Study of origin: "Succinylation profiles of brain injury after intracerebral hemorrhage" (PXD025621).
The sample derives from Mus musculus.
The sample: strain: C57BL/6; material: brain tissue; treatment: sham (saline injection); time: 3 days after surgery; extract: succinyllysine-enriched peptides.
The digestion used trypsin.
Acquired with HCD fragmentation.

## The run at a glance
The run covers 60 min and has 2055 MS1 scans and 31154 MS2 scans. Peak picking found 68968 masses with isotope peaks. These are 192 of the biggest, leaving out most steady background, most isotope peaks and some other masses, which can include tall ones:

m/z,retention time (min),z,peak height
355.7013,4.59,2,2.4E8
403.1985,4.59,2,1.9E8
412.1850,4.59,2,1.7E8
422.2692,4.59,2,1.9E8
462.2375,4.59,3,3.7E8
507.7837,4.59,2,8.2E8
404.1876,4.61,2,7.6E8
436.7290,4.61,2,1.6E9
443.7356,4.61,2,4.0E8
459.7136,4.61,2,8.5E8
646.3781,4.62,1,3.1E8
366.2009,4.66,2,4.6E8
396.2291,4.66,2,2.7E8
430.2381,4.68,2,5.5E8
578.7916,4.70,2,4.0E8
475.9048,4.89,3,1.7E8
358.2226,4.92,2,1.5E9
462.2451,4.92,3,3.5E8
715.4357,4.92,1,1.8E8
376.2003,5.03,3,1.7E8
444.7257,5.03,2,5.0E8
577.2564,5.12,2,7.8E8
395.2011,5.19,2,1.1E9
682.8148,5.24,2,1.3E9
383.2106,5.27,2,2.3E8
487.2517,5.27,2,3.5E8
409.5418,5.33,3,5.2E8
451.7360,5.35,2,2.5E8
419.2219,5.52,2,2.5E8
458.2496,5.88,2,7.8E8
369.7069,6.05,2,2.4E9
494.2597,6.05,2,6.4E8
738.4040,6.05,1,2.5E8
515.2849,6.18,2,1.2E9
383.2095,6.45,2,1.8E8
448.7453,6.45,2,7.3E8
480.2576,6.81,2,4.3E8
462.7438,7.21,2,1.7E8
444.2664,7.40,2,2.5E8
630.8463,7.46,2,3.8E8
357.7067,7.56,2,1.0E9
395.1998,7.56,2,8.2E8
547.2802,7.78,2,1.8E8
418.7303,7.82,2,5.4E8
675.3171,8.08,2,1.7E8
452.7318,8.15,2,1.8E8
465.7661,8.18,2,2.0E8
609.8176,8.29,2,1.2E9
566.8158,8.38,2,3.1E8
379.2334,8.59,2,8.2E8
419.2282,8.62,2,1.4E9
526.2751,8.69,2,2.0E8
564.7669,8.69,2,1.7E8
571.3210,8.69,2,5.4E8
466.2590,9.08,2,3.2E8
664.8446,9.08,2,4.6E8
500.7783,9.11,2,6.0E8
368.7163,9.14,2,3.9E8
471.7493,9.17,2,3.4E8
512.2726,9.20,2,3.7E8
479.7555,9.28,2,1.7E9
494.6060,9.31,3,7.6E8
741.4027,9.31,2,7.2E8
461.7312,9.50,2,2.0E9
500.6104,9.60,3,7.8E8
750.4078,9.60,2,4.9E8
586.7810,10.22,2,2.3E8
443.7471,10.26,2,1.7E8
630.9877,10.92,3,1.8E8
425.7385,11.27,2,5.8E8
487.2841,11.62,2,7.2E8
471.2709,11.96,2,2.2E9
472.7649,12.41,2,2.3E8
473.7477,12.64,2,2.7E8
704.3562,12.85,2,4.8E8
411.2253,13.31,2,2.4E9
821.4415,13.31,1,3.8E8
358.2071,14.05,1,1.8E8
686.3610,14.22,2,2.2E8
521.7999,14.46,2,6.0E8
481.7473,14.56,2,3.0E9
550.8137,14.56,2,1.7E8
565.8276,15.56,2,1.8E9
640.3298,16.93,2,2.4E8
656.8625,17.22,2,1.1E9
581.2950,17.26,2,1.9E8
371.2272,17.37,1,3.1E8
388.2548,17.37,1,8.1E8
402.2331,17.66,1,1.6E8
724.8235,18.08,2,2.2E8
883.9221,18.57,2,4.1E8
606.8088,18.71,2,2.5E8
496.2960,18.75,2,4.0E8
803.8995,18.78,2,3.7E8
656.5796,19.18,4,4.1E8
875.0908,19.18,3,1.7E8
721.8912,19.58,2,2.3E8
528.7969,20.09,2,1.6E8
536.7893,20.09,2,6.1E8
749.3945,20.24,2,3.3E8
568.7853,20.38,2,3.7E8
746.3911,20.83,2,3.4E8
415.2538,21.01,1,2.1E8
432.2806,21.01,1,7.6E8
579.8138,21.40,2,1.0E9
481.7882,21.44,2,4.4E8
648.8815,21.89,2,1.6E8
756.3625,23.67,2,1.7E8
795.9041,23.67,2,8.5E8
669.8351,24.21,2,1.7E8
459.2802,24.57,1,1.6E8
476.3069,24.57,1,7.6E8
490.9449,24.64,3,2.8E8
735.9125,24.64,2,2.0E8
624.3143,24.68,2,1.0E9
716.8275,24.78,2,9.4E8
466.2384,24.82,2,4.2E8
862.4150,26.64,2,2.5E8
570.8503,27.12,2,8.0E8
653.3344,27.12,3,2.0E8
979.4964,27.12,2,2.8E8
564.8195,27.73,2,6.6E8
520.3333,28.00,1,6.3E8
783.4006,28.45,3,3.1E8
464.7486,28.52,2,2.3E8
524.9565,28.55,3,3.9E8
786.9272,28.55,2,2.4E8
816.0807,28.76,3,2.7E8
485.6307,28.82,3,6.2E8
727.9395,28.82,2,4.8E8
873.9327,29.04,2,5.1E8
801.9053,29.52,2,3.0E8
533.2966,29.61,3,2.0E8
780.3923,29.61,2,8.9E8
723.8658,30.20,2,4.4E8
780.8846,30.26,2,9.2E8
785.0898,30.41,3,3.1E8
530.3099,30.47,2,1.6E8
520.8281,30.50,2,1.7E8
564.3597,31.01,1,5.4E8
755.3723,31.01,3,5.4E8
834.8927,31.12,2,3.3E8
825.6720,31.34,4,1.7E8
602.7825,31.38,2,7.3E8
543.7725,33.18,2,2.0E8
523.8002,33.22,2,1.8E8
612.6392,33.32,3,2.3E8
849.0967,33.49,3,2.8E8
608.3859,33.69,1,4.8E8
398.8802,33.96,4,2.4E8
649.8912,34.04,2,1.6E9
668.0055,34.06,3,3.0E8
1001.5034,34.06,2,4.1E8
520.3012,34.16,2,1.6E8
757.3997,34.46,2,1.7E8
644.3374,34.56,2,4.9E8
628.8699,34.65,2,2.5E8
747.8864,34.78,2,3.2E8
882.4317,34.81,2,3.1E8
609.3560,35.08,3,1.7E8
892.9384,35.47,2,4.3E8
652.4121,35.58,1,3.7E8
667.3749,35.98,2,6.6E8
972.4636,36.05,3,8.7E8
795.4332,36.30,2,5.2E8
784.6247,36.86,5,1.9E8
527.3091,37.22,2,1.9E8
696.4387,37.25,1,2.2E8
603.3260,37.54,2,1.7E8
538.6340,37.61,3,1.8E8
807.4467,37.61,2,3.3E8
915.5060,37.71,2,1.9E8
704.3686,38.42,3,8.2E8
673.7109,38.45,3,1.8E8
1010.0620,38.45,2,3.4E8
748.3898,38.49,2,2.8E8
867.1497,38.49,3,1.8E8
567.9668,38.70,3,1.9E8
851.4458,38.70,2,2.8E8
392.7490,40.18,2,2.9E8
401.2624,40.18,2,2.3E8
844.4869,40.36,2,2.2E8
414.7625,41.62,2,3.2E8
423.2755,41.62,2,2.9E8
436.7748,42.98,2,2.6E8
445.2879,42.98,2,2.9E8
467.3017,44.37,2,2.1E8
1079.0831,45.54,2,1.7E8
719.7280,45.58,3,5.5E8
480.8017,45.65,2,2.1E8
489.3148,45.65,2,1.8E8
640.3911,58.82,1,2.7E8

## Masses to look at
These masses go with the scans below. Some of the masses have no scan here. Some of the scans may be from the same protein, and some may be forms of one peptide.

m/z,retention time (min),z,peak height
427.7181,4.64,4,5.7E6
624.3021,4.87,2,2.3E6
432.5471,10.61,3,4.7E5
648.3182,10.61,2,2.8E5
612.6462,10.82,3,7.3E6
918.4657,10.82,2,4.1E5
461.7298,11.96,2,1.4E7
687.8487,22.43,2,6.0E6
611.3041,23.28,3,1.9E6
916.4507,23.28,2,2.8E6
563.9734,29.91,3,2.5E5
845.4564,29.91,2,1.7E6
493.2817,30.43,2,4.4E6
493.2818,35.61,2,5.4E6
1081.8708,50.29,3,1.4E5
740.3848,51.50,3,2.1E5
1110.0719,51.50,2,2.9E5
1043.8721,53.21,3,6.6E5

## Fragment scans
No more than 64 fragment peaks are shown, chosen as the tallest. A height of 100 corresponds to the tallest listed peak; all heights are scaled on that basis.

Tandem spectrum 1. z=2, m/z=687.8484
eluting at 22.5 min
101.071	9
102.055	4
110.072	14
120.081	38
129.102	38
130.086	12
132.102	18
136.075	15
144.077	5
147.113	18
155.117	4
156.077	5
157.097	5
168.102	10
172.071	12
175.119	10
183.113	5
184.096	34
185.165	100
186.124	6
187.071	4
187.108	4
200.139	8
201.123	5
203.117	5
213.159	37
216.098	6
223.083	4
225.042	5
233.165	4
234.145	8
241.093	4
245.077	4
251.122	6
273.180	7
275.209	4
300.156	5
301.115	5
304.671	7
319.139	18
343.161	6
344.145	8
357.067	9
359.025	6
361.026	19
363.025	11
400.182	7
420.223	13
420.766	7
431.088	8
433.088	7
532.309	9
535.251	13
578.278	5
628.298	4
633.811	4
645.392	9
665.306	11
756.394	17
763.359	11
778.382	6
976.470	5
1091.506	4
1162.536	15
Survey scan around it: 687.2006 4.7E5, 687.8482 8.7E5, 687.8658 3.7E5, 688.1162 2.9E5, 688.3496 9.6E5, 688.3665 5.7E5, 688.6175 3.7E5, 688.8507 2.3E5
What each peak is: 129.102 y1-18, 130.086 y1-17, 147.113 y1, 185.165 a2, 213.159 b2, 234.145 y2, 300.156 internal IAD, 301.115 internal ADN, 400.182 internal ADNV, 420.223 y3, 535.251 y4, 763.359 y5, 976.470 y7, 1091.506 y8, 1162.536 y9
Call: VIADNVK[Succinyl]DWSK
Estimated probability: 99%
Other possibilities: -
Protein: Triosephosphate isomerase (Tpi1, P17751)

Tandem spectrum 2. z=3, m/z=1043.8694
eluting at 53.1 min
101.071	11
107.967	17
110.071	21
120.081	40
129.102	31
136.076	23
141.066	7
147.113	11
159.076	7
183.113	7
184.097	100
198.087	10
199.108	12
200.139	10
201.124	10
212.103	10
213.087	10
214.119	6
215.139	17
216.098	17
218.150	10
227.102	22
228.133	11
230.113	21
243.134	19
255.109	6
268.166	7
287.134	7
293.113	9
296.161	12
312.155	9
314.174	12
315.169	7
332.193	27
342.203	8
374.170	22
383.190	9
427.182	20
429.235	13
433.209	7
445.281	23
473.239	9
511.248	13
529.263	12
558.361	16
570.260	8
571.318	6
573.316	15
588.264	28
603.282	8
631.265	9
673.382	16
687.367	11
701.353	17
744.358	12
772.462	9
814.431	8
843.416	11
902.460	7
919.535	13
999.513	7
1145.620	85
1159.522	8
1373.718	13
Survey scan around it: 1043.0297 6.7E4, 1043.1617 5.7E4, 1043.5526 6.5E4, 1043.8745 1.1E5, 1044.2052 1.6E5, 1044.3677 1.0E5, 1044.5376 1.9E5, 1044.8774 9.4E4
What each peak is: 101.071 imm. Q, 120.081 imm. F, 129.102 y1-18, 141.066 internal AS-18, 147.113 y1, 159.076 internal AS, 198.087 internal SQ-18, 199.108 internal PE-28, 200.139 y2-18, 201.124 y2-17, 213.087 internal PD, 214.119 internal VGG, 215.139 a2, 216.098 internal SQ, 218.150 y2, 227.102 internal PE, 228.133 internal IN, 243.134 b2, 287.134 internal ASQ, 296.161 b3-18, 312.155 internal PDV, 314.174 b3, 315.169 y3-17, 332.193 y3, 342.203 internal LK[Succinyl], 374.170 internal PEF, 383.190 b4-18, 427.182 internal PDVD, 429.235 internal SLK[Succinyl], 433.209 internal DGFL, 445.281 y4, 473.239 internal PEFV, 511.248 b5-18, 529.263 b5, 558.361 y5, 573.316 y10(2+), 588.264 internal PEFVD, 673.382 y6, 687.367 y11(2+), 701.353 internal PEFVDI, 772.462 y7, 814.431 y14-17(2+), 919.535 y8, 1145.620 y10, 1159.522 b11, 1373.718 y11
Call: ELASQPDVDGFLVGGASLK[Succinyl]PEFVDIINAK
Estimated probability: 99%
Other possibilities: -
Protein: Triosephosphate isomerase (Tpi1, P17751)

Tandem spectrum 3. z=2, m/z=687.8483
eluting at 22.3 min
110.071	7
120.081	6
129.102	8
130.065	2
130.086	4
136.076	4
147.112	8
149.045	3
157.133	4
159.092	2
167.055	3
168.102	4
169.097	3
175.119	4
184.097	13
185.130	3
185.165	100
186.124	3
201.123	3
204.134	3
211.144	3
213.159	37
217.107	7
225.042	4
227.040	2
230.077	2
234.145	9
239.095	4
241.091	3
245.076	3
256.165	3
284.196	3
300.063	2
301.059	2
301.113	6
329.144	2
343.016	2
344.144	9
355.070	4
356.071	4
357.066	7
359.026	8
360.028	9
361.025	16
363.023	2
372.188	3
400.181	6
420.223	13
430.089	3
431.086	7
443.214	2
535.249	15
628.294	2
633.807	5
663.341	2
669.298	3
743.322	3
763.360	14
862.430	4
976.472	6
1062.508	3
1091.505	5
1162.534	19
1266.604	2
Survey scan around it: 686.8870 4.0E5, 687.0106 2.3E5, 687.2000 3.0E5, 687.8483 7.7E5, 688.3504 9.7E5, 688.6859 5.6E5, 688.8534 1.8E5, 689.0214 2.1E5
The same precursor as scan 1 and at about the same time. Shared peaks include scan 1's y1, y2, y3, y4, y5, y7, y8 and y9.
What each peak is: 129.102 y1-18, 130.086 y1-17, 147.112 y1, 157.133 internal IA-28, 159.092 imm. W, 185.130 internal IA, 185.165 a2, 213.159 b2, 230.077 internal DN, 234.145 y2, 284.196 b3, 301.113 internal ADN, 329.144 internal DNV, 344.144 internal K[Succinyl]D, 400.181 internal ADNV, 420.223 y3, 443.214 internal VK[Succinyl]D, 535.249 y4, 763.360 y5, 862.430 y6, 976.472 y7, 1091.505 y8, 1162.534 y9
Call: VIADNVK[Succinyl]DWSK
Estimated probability: 99%
Other possibilities: -
Protein: Triosephosphate isomerase (Tpi1, P17751)

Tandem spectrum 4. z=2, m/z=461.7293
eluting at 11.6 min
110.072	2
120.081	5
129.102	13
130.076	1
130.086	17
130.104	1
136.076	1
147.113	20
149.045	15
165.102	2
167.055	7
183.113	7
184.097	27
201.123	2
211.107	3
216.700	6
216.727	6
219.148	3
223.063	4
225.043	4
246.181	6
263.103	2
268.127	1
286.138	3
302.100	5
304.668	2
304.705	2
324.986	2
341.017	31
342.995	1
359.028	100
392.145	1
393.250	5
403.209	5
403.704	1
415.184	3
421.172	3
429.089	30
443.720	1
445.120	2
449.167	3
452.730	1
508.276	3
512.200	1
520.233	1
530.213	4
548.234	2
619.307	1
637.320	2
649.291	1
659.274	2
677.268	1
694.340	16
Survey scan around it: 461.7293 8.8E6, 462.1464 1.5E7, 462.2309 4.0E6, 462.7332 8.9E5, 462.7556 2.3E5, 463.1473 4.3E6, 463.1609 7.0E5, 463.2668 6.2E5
What each peak is: 120.081 imm. F, 129.102 y1-18, 130.086 y1-17, 130.104 y1-18 M+1, 147.113 y1, 201.123 a1, 246.181 y2, 268.127 b2-18, 286.138 b2, 302.100 internal GED, 392.145 internal EDF, 393.250 y3, 415.184 b3, 449.167 internal GEDF, 452.730 precursor-18(2+), 508.276 y4, 512.200 b4-18, 530.213 b4, 619.307 y5-18, 637.320 y5, 659.274 b5-18, 694.340 y6
Call: K[Succinyl]GEDFVK
Estimated probability: 99%
Other possibilities: -
Protein: Malate dehydrogenase, mitochondrial (Mdh2, P08249)

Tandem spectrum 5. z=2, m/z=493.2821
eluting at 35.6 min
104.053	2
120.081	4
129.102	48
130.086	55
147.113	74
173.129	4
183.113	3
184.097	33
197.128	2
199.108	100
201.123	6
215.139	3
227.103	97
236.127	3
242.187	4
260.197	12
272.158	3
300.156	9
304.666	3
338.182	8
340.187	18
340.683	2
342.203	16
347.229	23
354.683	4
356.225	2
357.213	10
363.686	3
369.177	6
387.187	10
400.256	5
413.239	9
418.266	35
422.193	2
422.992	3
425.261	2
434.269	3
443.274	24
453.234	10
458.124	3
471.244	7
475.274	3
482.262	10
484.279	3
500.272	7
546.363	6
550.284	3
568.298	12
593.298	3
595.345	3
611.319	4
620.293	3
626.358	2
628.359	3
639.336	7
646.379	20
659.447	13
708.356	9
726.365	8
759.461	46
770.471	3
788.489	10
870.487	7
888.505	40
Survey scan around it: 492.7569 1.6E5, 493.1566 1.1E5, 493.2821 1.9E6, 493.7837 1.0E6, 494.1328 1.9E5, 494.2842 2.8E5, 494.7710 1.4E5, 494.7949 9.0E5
What each peak is: 129.102 y1-18, 130.086 y1-17, 147.113 y1, 199.108 a2, 201.123 y4-17(2+), 227.103 b2, 242.187 y2-18, 260.197 y2, 272.158 internal ASI, 300.156 internal K[Succinyl]A, 340.187 b3, 342.203 internal LK[Succinyl], 347.229 y3, 354.683 b6-18(2+), 363.686 b6(2+), 369.177 internal K[Succinyl]AS-18, 387.187 internal K[Succinyl]AS, 400.256 y4-18, 413.239 internal LK[Succinyl]A, 418.266 y4, 453.234 internal ELK[Succinyl]-18, 471.244 internal ELK[Succinyl], 484.279 precursor-18(2+), 500.272 internal LK[Succinyl]AS, 550.284 b4-18, 568.298 b4, 639.336 b5, 646.379 y5, 708.356 b6-18, 726.365 b6, 759.461 y6, 870.487 y7-18, 888.505 y7
Call: PELK[Succinyl]ASIK
Estimated probability: 90%
Other possibilities: -
Protein: Malate dehydrogenase, mitochondrial (Mdh2, P08249)

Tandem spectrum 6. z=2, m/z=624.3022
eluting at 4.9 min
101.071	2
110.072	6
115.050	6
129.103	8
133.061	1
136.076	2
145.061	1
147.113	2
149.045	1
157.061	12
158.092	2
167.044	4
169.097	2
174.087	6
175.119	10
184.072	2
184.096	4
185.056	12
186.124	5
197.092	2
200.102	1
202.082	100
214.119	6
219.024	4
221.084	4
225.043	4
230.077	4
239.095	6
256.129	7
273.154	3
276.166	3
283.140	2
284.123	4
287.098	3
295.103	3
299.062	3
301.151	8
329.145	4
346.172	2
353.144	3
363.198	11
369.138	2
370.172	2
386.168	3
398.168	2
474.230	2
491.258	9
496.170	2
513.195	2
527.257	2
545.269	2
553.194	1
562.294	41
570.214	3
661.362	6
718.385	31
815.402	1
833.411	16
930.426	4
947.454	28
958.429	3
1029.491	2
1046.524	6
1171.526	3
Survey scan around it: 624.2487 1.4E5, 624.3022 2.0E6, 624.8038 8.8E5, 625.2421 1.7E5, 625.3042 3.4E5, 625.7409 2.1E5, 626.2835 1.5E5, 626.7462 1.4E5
What each peak is: 101.071 imm. Q, 158.092 y1-17, 174.087 a2, 175.119 y1, 184.072 b2-18, 185.056 b2-17, 186.124 internal NV-28, 200.102 internal AQ, 202.082 b2, 214.119 internal NV, 230.077 internal ND, 273.154 a3, 276.166 y2, 283.140 b3-18, 284.123 b3-17, 287.098 internal NDG, 301.151 b3, 329.145 internal VND, 346.172 y3-17, 363.198 y3, 386.168 internal VNDG, 398.168 b4-17, 474.230 y9(2+), 491.258 y4, 513.195 b5-17, 545.269 y5-17, 562.294 y5, 570.214 b6-17, 661.362 y6, 718.385 y7, 815.402 y8-18, 833.411 y8, 930.426 y9-17, 947.454 y9, 1029.491 y10-17, 1046.524 y10
Call: SNVNDGVAQSTR
Estimated probability: 99%
Other possibilities: -
Protein: Triosephosphate isomerase (Tpi1, P17751)

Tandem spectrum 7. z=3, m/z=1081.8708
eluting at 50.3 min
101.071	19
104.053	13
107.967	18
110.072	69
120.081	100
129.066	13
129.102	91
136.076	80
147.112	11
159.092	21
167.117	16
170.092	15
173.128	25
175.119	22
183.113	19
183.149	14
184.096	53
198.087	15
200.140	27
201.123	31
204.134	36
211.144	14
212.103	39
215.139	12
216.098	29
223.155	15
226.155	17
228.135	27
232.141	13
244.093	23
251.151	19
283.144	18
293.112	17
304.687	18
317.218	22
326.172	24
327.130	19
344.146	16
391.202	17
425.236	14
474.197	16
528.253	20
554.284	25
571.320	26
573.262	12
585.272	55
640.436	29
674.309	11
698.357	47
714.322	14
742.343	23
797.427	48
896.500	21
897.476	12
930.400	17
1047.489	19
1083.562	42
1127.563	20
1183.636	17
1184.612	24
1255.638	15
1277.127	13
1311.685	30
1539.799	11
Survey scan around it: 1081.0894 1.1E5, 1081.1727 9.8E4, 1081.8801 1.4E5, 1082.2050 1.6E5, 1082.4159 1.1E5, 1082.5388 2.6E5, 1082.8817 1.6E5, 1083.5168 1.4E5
What each peak is: 104.053 imm. M, 110.072 imm. H, 120.081 imm. F, 159.092 imm. W, 173.128 a2, 175.119 y1, 183.113 b2-18, 201.123 b2, 244.093 internal N[Deamidated]GA, 528.253 y4, 573.262 b6-18, 585.272 y5, 674.309 b7-18, 698.357 y6, 742.343 internal PGMIK[Succinyl]D, 797.427 y7, 896.500 y8, 1083.562 y19(2+), 1183.636 y10, 1311.685 y12, 1539.799 y14
Call: VTN[Deamidated]GAFTGEISPGMIK[Succinyl]DLGATWVVLGHSER
Estimated probability: 40%
Other possibilities: -
Protein: Triosephosphate isomerase (Tpi1, P17751), if the peptide is right

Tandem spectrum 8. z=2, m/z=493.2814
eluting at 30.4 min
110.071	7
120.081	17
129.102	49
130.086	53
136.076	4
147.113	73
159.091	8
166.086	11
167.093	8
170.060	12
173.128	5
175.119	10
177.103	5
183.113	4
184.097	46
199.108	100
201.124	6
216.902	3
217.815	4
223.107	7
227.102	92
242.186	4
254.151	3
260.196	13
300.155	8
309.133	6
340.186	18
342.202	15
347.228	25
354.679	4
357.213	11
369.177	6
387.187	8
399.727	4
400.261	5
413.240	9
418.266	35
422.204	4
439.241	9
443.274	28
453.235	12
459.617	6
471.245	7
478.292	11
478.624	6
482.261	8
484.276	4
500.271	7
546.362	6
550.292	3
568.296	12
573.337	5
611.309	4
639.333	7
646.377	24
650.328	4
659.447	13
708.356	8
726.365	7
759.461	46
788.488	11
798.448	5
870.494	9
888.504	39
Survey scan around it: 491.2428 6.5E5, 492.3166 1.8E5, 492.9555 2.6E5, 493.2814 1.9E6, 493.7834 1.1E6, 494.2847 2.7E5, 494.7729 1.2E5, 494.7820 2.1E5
Same precursor as scan 5, but 5 min earlier. Recurring here: scan 5's b6, y1, y2, y3, y4, y5, y6 and y7.
What each peak is: 129.102 y1-18, 130.086 y1-17, 147.113 y1, 199.108 a2, 201.124 y4-17(2+), 227.102 b2, 242.186 y2-18, 260.196 y2, 300.155 internal K[Succinyl]A, 340.186 b3, 342.202 internal LK[Succinyl], 347.228 y3, 354.679 b6-18(2+), 369.177 internal K[Succinyl]AS-18, 387.187 internal K[Succinyl]AS, 413.240 internal LK[Succinyl]A, 418.266 y4, 453.235 internal ELK[Succinyl]-18, 471.245 internal ELK[Succinyl], 484.276 precursor-18(2+), 500.271 internal LK[Succinyl]AS, 550.292 b4-18, 568.296 b4, 639.333 b5, 646.377 y5, 708.356 b6-18, 726.365 b6, 759.461 y6, 870.494 y7-18, 888.504 y7
Call: PELK[Succinyl]ASIK
Estimated probability: 90%
Other possibilities: -
Protein: Malate dehydrogenase, mitochondrial (Mdh2, P08249)

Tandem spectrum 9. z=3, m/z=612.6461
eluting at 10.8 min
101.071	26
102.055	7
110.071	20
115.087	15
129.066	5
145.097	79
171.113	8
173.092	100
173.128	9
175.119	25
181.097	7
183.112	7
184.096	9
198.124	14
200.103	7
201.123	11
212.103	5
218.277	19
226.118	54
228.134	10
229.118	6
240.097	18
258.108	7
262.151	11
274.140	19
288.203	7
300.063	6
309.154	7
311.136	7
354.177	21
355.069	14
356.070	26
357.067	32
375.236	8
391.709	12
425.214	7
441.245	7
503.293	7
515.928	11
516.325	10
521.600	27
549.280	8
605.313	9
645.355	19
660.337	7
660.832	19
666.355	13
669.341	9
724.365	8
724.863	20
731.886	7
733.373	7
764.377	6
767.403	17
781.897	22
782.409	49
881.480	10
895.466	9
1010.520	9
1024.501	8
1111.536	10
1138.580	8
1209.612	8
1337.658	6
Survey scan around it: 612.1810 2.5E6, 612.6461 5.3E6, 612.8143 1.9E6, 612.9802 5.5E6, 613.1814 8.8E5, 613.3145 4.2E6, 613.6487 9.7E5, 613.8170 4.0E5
What each peak is: 101.071 imm. Q, 102.055 imm. E, 110.071 imm. H, 145.097 a2, 173.092 b2, 175.119 y1, 198.124 internal PQ-28, 200.103 internal QA, 201.123 internal EV-28, 226.118 internal PQ, 229.118 internal EV, 240.097 internal QE-18, 258.108 internal QE, 274.140 b3, 288.203 y2, 354.177 internal PQQ, 391.709 y5(2+), 425.214 internal PQQA, 441.245 y6(2+), 521.600 y12(3+), 605.313 y9(2+), 645.355 y4, 660.337 y10-18(2+), 660.832 y10-17(2+), 669.341 y10(2+), 724.365 y11-18(2+), 724.863 y11-17(2+), 733.373 y11(2+), 781.897 y12(2+), 782.409 y5, 881.480 y6, 1010.520 y7, 1138.580 y8, 1209.612 y9
Call: TATPQQAQEVHEK[Succinyl]LR
Estimated probability: 99%
Other possibilities: -
Protein: Triosephosphate isomerase (Tpi1, P17751)

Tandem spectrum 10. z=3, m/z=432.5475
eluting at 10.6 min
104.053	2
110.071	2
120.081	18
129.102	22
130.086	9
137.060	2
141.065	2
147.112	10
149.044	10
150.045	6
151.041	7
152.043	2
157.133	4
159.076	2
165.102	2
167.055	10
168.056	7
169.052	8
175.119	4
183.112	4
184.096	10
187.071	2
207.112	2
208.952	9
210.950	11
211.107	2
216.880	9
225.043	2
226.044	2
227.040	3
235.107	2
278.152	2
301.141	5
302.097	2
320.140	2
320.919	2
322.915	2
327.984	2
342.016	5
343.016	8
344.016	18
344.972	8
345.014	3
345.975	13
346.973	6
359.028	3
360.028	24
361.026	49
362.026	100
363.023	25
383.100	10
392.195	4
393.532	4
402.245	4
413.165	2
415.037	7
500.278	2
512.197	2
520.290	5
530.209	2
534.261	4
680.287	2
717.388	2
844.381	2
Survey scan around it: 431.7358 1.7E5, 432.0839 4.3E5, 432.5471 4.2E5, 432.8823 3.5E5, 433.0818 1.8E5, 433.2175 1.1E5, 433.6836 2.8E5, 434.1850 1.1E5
What each peak is: 104.053 imm. M, 120.081 imm. F, 129.102 y1-18, 130.086 y1-17, 147.112 y1, 278.152 y2, 392.195 y3, 512.197 b4-18, 520.290 y4, 530.209 b4, 534.261 y9(2+)
Call: K[Succinyl]GEDFVKNMK
Estimated probability: 90%
Other possibilities: -
Protein: Malate dehydrogenase, mitochondrial (Mdh2, P08249)

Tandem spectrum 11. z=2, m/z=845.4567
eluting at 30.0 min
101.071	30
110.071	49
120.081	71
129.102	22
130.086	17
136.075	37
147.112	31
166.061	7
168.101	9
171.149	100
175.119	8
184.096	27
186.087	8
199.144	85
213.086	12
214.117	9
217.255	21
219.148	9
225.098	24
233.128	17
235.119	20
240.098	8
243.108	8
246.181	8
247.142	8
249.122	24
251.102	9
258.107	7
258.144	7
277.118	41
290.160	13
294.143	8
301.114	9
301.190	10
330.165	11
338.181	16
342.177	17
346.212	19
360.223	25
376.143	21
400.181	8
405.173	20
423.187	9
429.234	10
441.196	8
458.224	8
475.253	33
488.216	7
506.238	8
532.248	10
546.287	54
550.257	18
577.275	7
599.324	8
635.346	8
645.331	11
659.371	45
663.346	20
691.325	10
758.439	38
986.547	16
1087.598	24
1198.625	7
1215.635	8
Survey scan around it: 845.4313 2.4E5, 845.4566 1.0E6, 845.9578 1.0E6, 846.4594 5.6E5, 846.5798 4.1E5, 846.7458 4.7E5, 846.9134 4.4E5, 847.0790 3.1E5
What each peak is: 101.071 imm. Q, 120.081 imm. F, 129.102 y1-18, 130.086 y1-17, 147.112 y1, 171.149 a2, 199.144 b2, 214.117 internal NV, 219.148 internal VF-28, 240.098 internal EQ-18, 246.181 y2, 247.142 internal VF, 249.122 internal FE-28, 258.107 internal EQ, 277.118 internal FE, 301.114 internal ADN, 330.165 internal TK[Succinyl], 346.212 b3, 360.223 y3, 400.181 internal ADNV, 405.173 internal FEQ, 429.234 internal TK[Succinyl]V, 458.224 y4-17, 475.253 b4, 546.287 y5, 599.324 b10-18(2+), 659.371 y6, 758.439 y7, 986.547 y8, 1087.598 y9, 1198.625 b10-17
Call: VVFEQTK[Succinyl]VIADNVK
Estimated probability: 99%
Other possibilities: -
Protein: Triosephosphate isomerase (Tpi1, P17751)

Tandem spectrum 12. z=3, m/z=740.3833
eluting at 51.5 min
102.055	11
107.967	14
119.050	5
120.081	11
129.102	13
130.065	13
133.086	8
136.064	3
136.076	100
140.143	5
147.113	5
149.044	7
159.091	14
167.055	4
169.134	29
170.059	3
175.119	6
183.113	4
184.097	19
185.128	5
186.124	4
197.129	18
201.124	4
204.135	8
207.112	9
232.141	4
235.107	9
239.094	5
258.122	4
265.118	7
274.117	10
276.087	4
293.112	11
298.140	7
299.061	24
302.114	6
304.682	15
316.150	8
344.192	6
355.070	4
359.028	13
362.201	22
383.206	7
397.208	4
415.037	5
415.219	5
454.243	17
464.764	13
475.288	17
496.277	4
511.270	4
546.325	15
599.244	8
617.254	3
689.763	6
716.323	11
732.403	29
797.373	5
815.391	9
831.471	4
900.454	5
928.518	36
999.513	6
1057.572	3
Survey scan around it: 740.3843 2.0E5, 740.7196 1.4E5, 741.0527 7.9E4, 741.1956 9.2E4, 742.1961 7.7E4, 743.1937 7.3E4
What each peak is: 102.055 imm. E, 129.102 y1-18, 136.076 imm. Y, 147.113 y1, 159.091 imm. W, 169.134 internal PV-28, 185.128 internal LA, 186.124 y2-18, 197.129 internal PV, 204.135 y2, 207.112 internal AY-28, 235.107 internal AY, 258.122 internal WA, 265.118 internal YE-28, 274.117 a2, 293.112 internal YE, 298.140 internal SK[Succinyl]-18, 302.114 b2, 316.150 internal SK[Succinyl], 344.192 y4-18, 362.201 y4, 383.206 internal PVW, 397.208 internal SK[Succinyl]V-18, 415.219 internal SK[Succinyl]V, 454.243 internal PVWA, 464.764 y9(2+), 475.288 y5, 546.325 y6, 599.244 b4-18, 617.254 b4, 716.323 b5, 732.403 y7, 797.373 b6-18, 815.391 b6, 831.471 y8, 928.518 y9, 999.513 b8, 1057.572 y10
Call: DWSK[Succinyl]VVLAYEPVWAIGTGK
Estimated probability: 99%
Other possibilities: -
Protein: Triosephosphate isomerase (Tpi1, P17751)

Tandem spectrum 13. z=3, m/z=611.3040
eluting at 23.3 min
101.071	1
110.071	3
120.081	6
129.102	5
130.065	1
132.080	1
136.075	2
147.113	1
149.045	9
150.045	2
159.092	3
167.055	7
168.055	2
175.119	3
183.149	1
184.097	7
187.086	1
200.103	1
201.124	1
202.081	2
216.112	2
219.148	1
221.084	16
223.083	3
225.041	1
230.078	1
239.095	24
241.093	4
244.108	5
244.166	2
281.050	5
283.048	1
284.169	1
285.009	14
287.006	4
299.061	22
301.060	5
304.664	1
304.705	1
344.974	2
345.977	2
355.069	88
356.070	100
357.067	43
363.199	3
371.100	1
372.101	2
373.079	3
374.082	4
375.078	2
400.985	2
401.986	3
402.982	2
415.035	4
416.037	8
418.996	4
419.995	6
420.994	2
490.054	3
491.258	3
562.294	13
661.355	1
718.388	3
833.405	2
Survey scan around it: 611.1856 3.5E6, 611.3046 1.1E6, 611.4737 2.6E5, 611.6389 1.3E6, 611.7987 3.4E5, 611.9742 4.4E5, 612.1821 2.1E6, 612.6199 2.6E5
Relative to scan 6, this peptide measures about 584.30 Da heavier. Shared peaks include that scan's y1, y3, y4, y5, y7 and y8.
What each peak is: 101.071 imm. Q, 159.092 imm. W, 175.119 y1, 216.112 a2, 244.108 b2, 363.199 y3, 491.258 y4, 562.294 y5, 718.388 y7, 833.405 y8
Call: GWLK[Succinyl]SNVNDGVAQSTR
Estimated probability: 90%
Other possibilities: -
Protein: Triosephosphate isomerase (Tpi1, P17751)

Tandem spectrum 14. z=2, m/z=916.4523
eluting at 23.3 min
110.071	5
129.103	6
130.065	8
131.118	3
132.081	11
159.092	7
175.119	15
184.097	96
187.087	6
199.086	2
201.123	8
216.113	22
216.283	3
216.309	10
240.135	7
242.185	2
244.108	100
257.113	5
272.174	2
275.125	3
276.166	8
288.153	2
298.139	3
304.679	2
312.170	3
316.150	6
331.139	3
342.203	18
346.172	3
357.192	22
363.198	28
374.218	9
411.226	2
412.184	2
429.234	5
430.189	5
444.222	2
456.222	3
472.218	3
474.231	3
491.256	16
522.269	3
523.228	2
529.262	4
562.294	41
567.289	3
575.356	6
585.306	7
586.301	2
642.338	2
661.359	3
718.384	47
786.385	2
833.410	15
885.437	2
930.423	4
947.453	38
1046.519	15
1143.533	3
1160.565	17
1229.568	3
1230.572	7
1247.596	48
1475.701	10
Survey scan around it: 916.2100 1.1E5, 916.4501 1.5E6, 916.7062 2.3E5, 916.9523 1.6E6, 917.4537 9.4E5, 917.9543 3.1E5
Same neutral mass as scan 13, in a different charge state and at about the same time. Shared peaks include that scan's b2, y1, y3, y4, y5, y7 and y8.
What each peak is: 159.092 imm. W, 175.119 y1, 216.113 a2, 244.108 b2, 276.166 y2, 288.153 internal K[Succinyl]S-28, 298.139 internal K[Succinyl]S-18, 316.150 internal K[Succinyl]S, 342.203 internal LK[Succinyl], 346.172 y3-17, 357.192 b3, 363.198 y3, 411.226 internal LK[Succinyl]S-18, 412.184 internal K[Succinyl]SN-18, 429.234 internal LK[Succinyl]S, 430.189 internal K[Succinyl]SN, 474.231 y9(2+), 491.256 y4, 529.262 internal K[Succinyl]SNV, 562.294 y5, 567.289 b4-18, 585.306 b4, 661.359 y6, 718.384 y7, 833.410 y8, 885.437 b7, 930.423 y9-17, 947.453 y9, 1046.519 y10, 1143.533 y11-17, 1160.565 y11, 1230.572 y12-17, 1247.596 y12, 1475.701 y13
Call: GWLK[Succinyl]SNVNDGVAQSTR
Estimated probability: 99%
Other possibilities: -
Protein: Triosephosphate isomerase (Tpi1, P17751)

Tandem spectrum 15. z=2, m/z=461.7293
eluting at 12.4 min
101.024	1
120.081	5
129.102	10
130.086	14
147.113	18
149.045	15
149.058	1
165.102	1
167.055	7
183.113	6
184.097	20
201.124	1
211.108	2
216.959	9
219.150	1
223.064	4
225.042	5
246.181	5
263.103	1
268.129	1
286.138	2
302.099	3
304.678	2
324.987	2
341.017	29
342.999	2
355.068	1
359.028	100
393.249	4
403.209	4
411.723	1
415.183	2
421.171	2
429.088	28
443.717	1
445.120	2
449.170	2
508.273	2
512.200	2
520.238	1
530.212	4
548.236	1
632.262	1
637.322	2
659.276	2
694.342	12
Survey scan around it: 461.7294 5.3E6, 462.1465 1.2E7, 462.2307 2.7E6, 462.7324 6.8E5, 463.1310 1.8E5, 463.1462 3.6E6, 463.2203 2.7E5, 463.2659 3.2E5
The same precursor as scan 4. Shared peaks include that scan's b3, b4, y1, y2, y3, y4, y5 and y6.
What each peak is: 120.081 imm. F, 129.102 y1-18, 130.086 y1-17, 147.113 y1, 201.124 a1, 246.181 y2, 268.129 b2-18, 286.138 b2, 302.099 internal GED, 393.249 y3, 415.183 b3, 449.170 internal GEDF, 508.273 y4, 512.200 b4-18, 530.212 b4, 637.322 y5, 659.276 b5-18, 694.342 y6
Call: K[Succinyl]GEDFVK
Estimated probability: 99%
Other possibilities: -
Protein: Malate dehydrogenase, mitochondrial (Mdh2, P08249)

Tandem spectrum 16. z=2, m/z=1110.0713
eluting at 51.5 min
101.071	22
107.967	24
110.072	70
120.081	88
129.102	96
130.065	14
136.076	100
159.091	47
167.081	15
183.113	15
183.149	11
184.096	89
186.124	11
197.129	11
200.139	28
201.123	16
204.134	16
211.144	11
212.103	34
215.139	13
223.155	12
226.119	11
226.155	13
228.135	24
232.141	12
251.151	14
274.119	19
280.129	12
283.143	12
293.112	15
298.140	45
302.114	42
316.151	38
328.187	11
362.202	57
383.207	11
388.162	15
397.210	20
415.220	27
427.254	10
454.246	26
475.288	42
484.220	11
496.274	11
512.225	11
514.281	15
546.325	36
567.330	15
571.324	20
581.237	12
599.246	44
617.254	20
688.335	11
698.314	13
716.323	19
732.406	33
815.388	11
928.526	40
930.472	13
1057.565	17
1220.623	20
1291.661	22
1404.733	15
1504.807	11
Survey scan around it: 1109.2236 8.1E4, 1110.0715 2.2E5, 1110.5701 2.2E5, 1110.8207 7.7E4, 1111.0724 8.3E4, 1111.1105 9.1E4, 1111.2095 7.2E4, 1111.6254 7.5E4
Same neutral mass as scan 12, in a different charge state and at about the same time. Recurring here: that scan's b6, y2, y4, y5, y6, y7, y9 and y10.
What each peak is: 129.102 y1-18, 136.076 imm. Y, 159.091 imm. W, 186.124 y2-18, 204.134 y2, 274.119 a2, 302.114 b2, 362.202 y4, 383.207 internal PVW, 397.210 internal SK[Succinyl]V-18, 415.220 internal SK[Succinyl]V, 427.254 internal K[Succinyl]VV, 454.246 internal PVWA, 475.288 y5, 546.325 y6, 567.330 internal PVWAI, 599.246 b4-18, 617.254 b4, 698.314 b5-18, 716.323 b5, 732.406 y7, 815.388 b6, 928.526 y9, 1057.565 y10, 1220.623 y11, 1291.661 y12, 1404.733 y13
Call: DWSK[Succinyl]VVLAYEPVWAIGTGK
Estimated probability: 99%
Other possibilities: -
Protein: Triosephosphate isomerase (Tpi1, P17751)

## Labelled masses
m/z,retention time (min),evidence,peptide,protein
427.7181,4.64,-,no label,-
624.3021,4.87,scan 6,SNVNDGVAQSTR,Tpi1
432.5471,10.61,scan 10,K[Succinyl]GEDFVKNMK,Mdh2
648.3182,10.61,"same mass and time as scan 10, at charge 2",K[Succinyl]GEDFVKNMK,Mdh2
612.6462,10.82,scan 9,TATPQQAQEVHEK[Succinyl]LR,Tpi1
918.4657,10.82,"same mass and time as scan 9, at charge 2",TATPQQAQEVHEK[Succinyl]LR,Tpi1
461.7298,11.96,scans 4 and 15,K[Succinyl]GEDFVK,Mdh2
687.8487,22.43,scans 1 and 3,VIADNVK[Succinyl]DWSK,Tpi1
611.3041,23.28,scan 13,GWLK[Succinyl]SNVNDGVAQSTR,Tpi1
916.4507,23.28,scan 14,GWLK[Succinyl]SNVNDGVAQSTR,Tpi1
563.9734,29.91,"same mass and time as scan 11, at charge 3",VVFEQTK[Succinyl]VIADNVK,Tpi1
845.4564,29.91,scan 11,VVFEQTK[Succinyl]VIADNVK,Tpi1
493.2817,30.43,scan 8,PELK[Succinyl]ASIK,Mdh2
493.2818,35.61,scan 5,PELK[Succinyl]ASIK,Mdh2
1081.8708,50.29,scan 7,VTN[Deamidated]GAFTGEISPGMIK[Succinyl]DLGATWVVLGHSER (only a guess),"Tpi1, if the peptide is right"
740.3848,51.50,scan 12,DWSK[Succinyl]VVLAYEPVWAIGTGK,Tpi1
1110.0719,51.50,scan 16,DWSK[Succinyl]VVLAYEPVWAIGTGK,Tpi1
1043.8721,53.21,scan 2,ELASQPDVDGFLVGGASLK[Succinyl]PEFVDIINAK,Tpi1

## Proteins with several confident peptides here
- Scans 1, 2, 3, 6, 9, 11, 12, 13, 14 and 16: 7 peptides of Triosephosphate isomerase (Tpi1, P17751). These scans cover residues 143-206 and 220-248 of its 249 residues. Scan 7 may belong here too.
- Scans 4, 5, 8, 10 and 15: 3 peptides of Malate dehydrogenase, mitochondrial (Mdh2, P08249). These scans cover residues 321-338 of its 338 residues.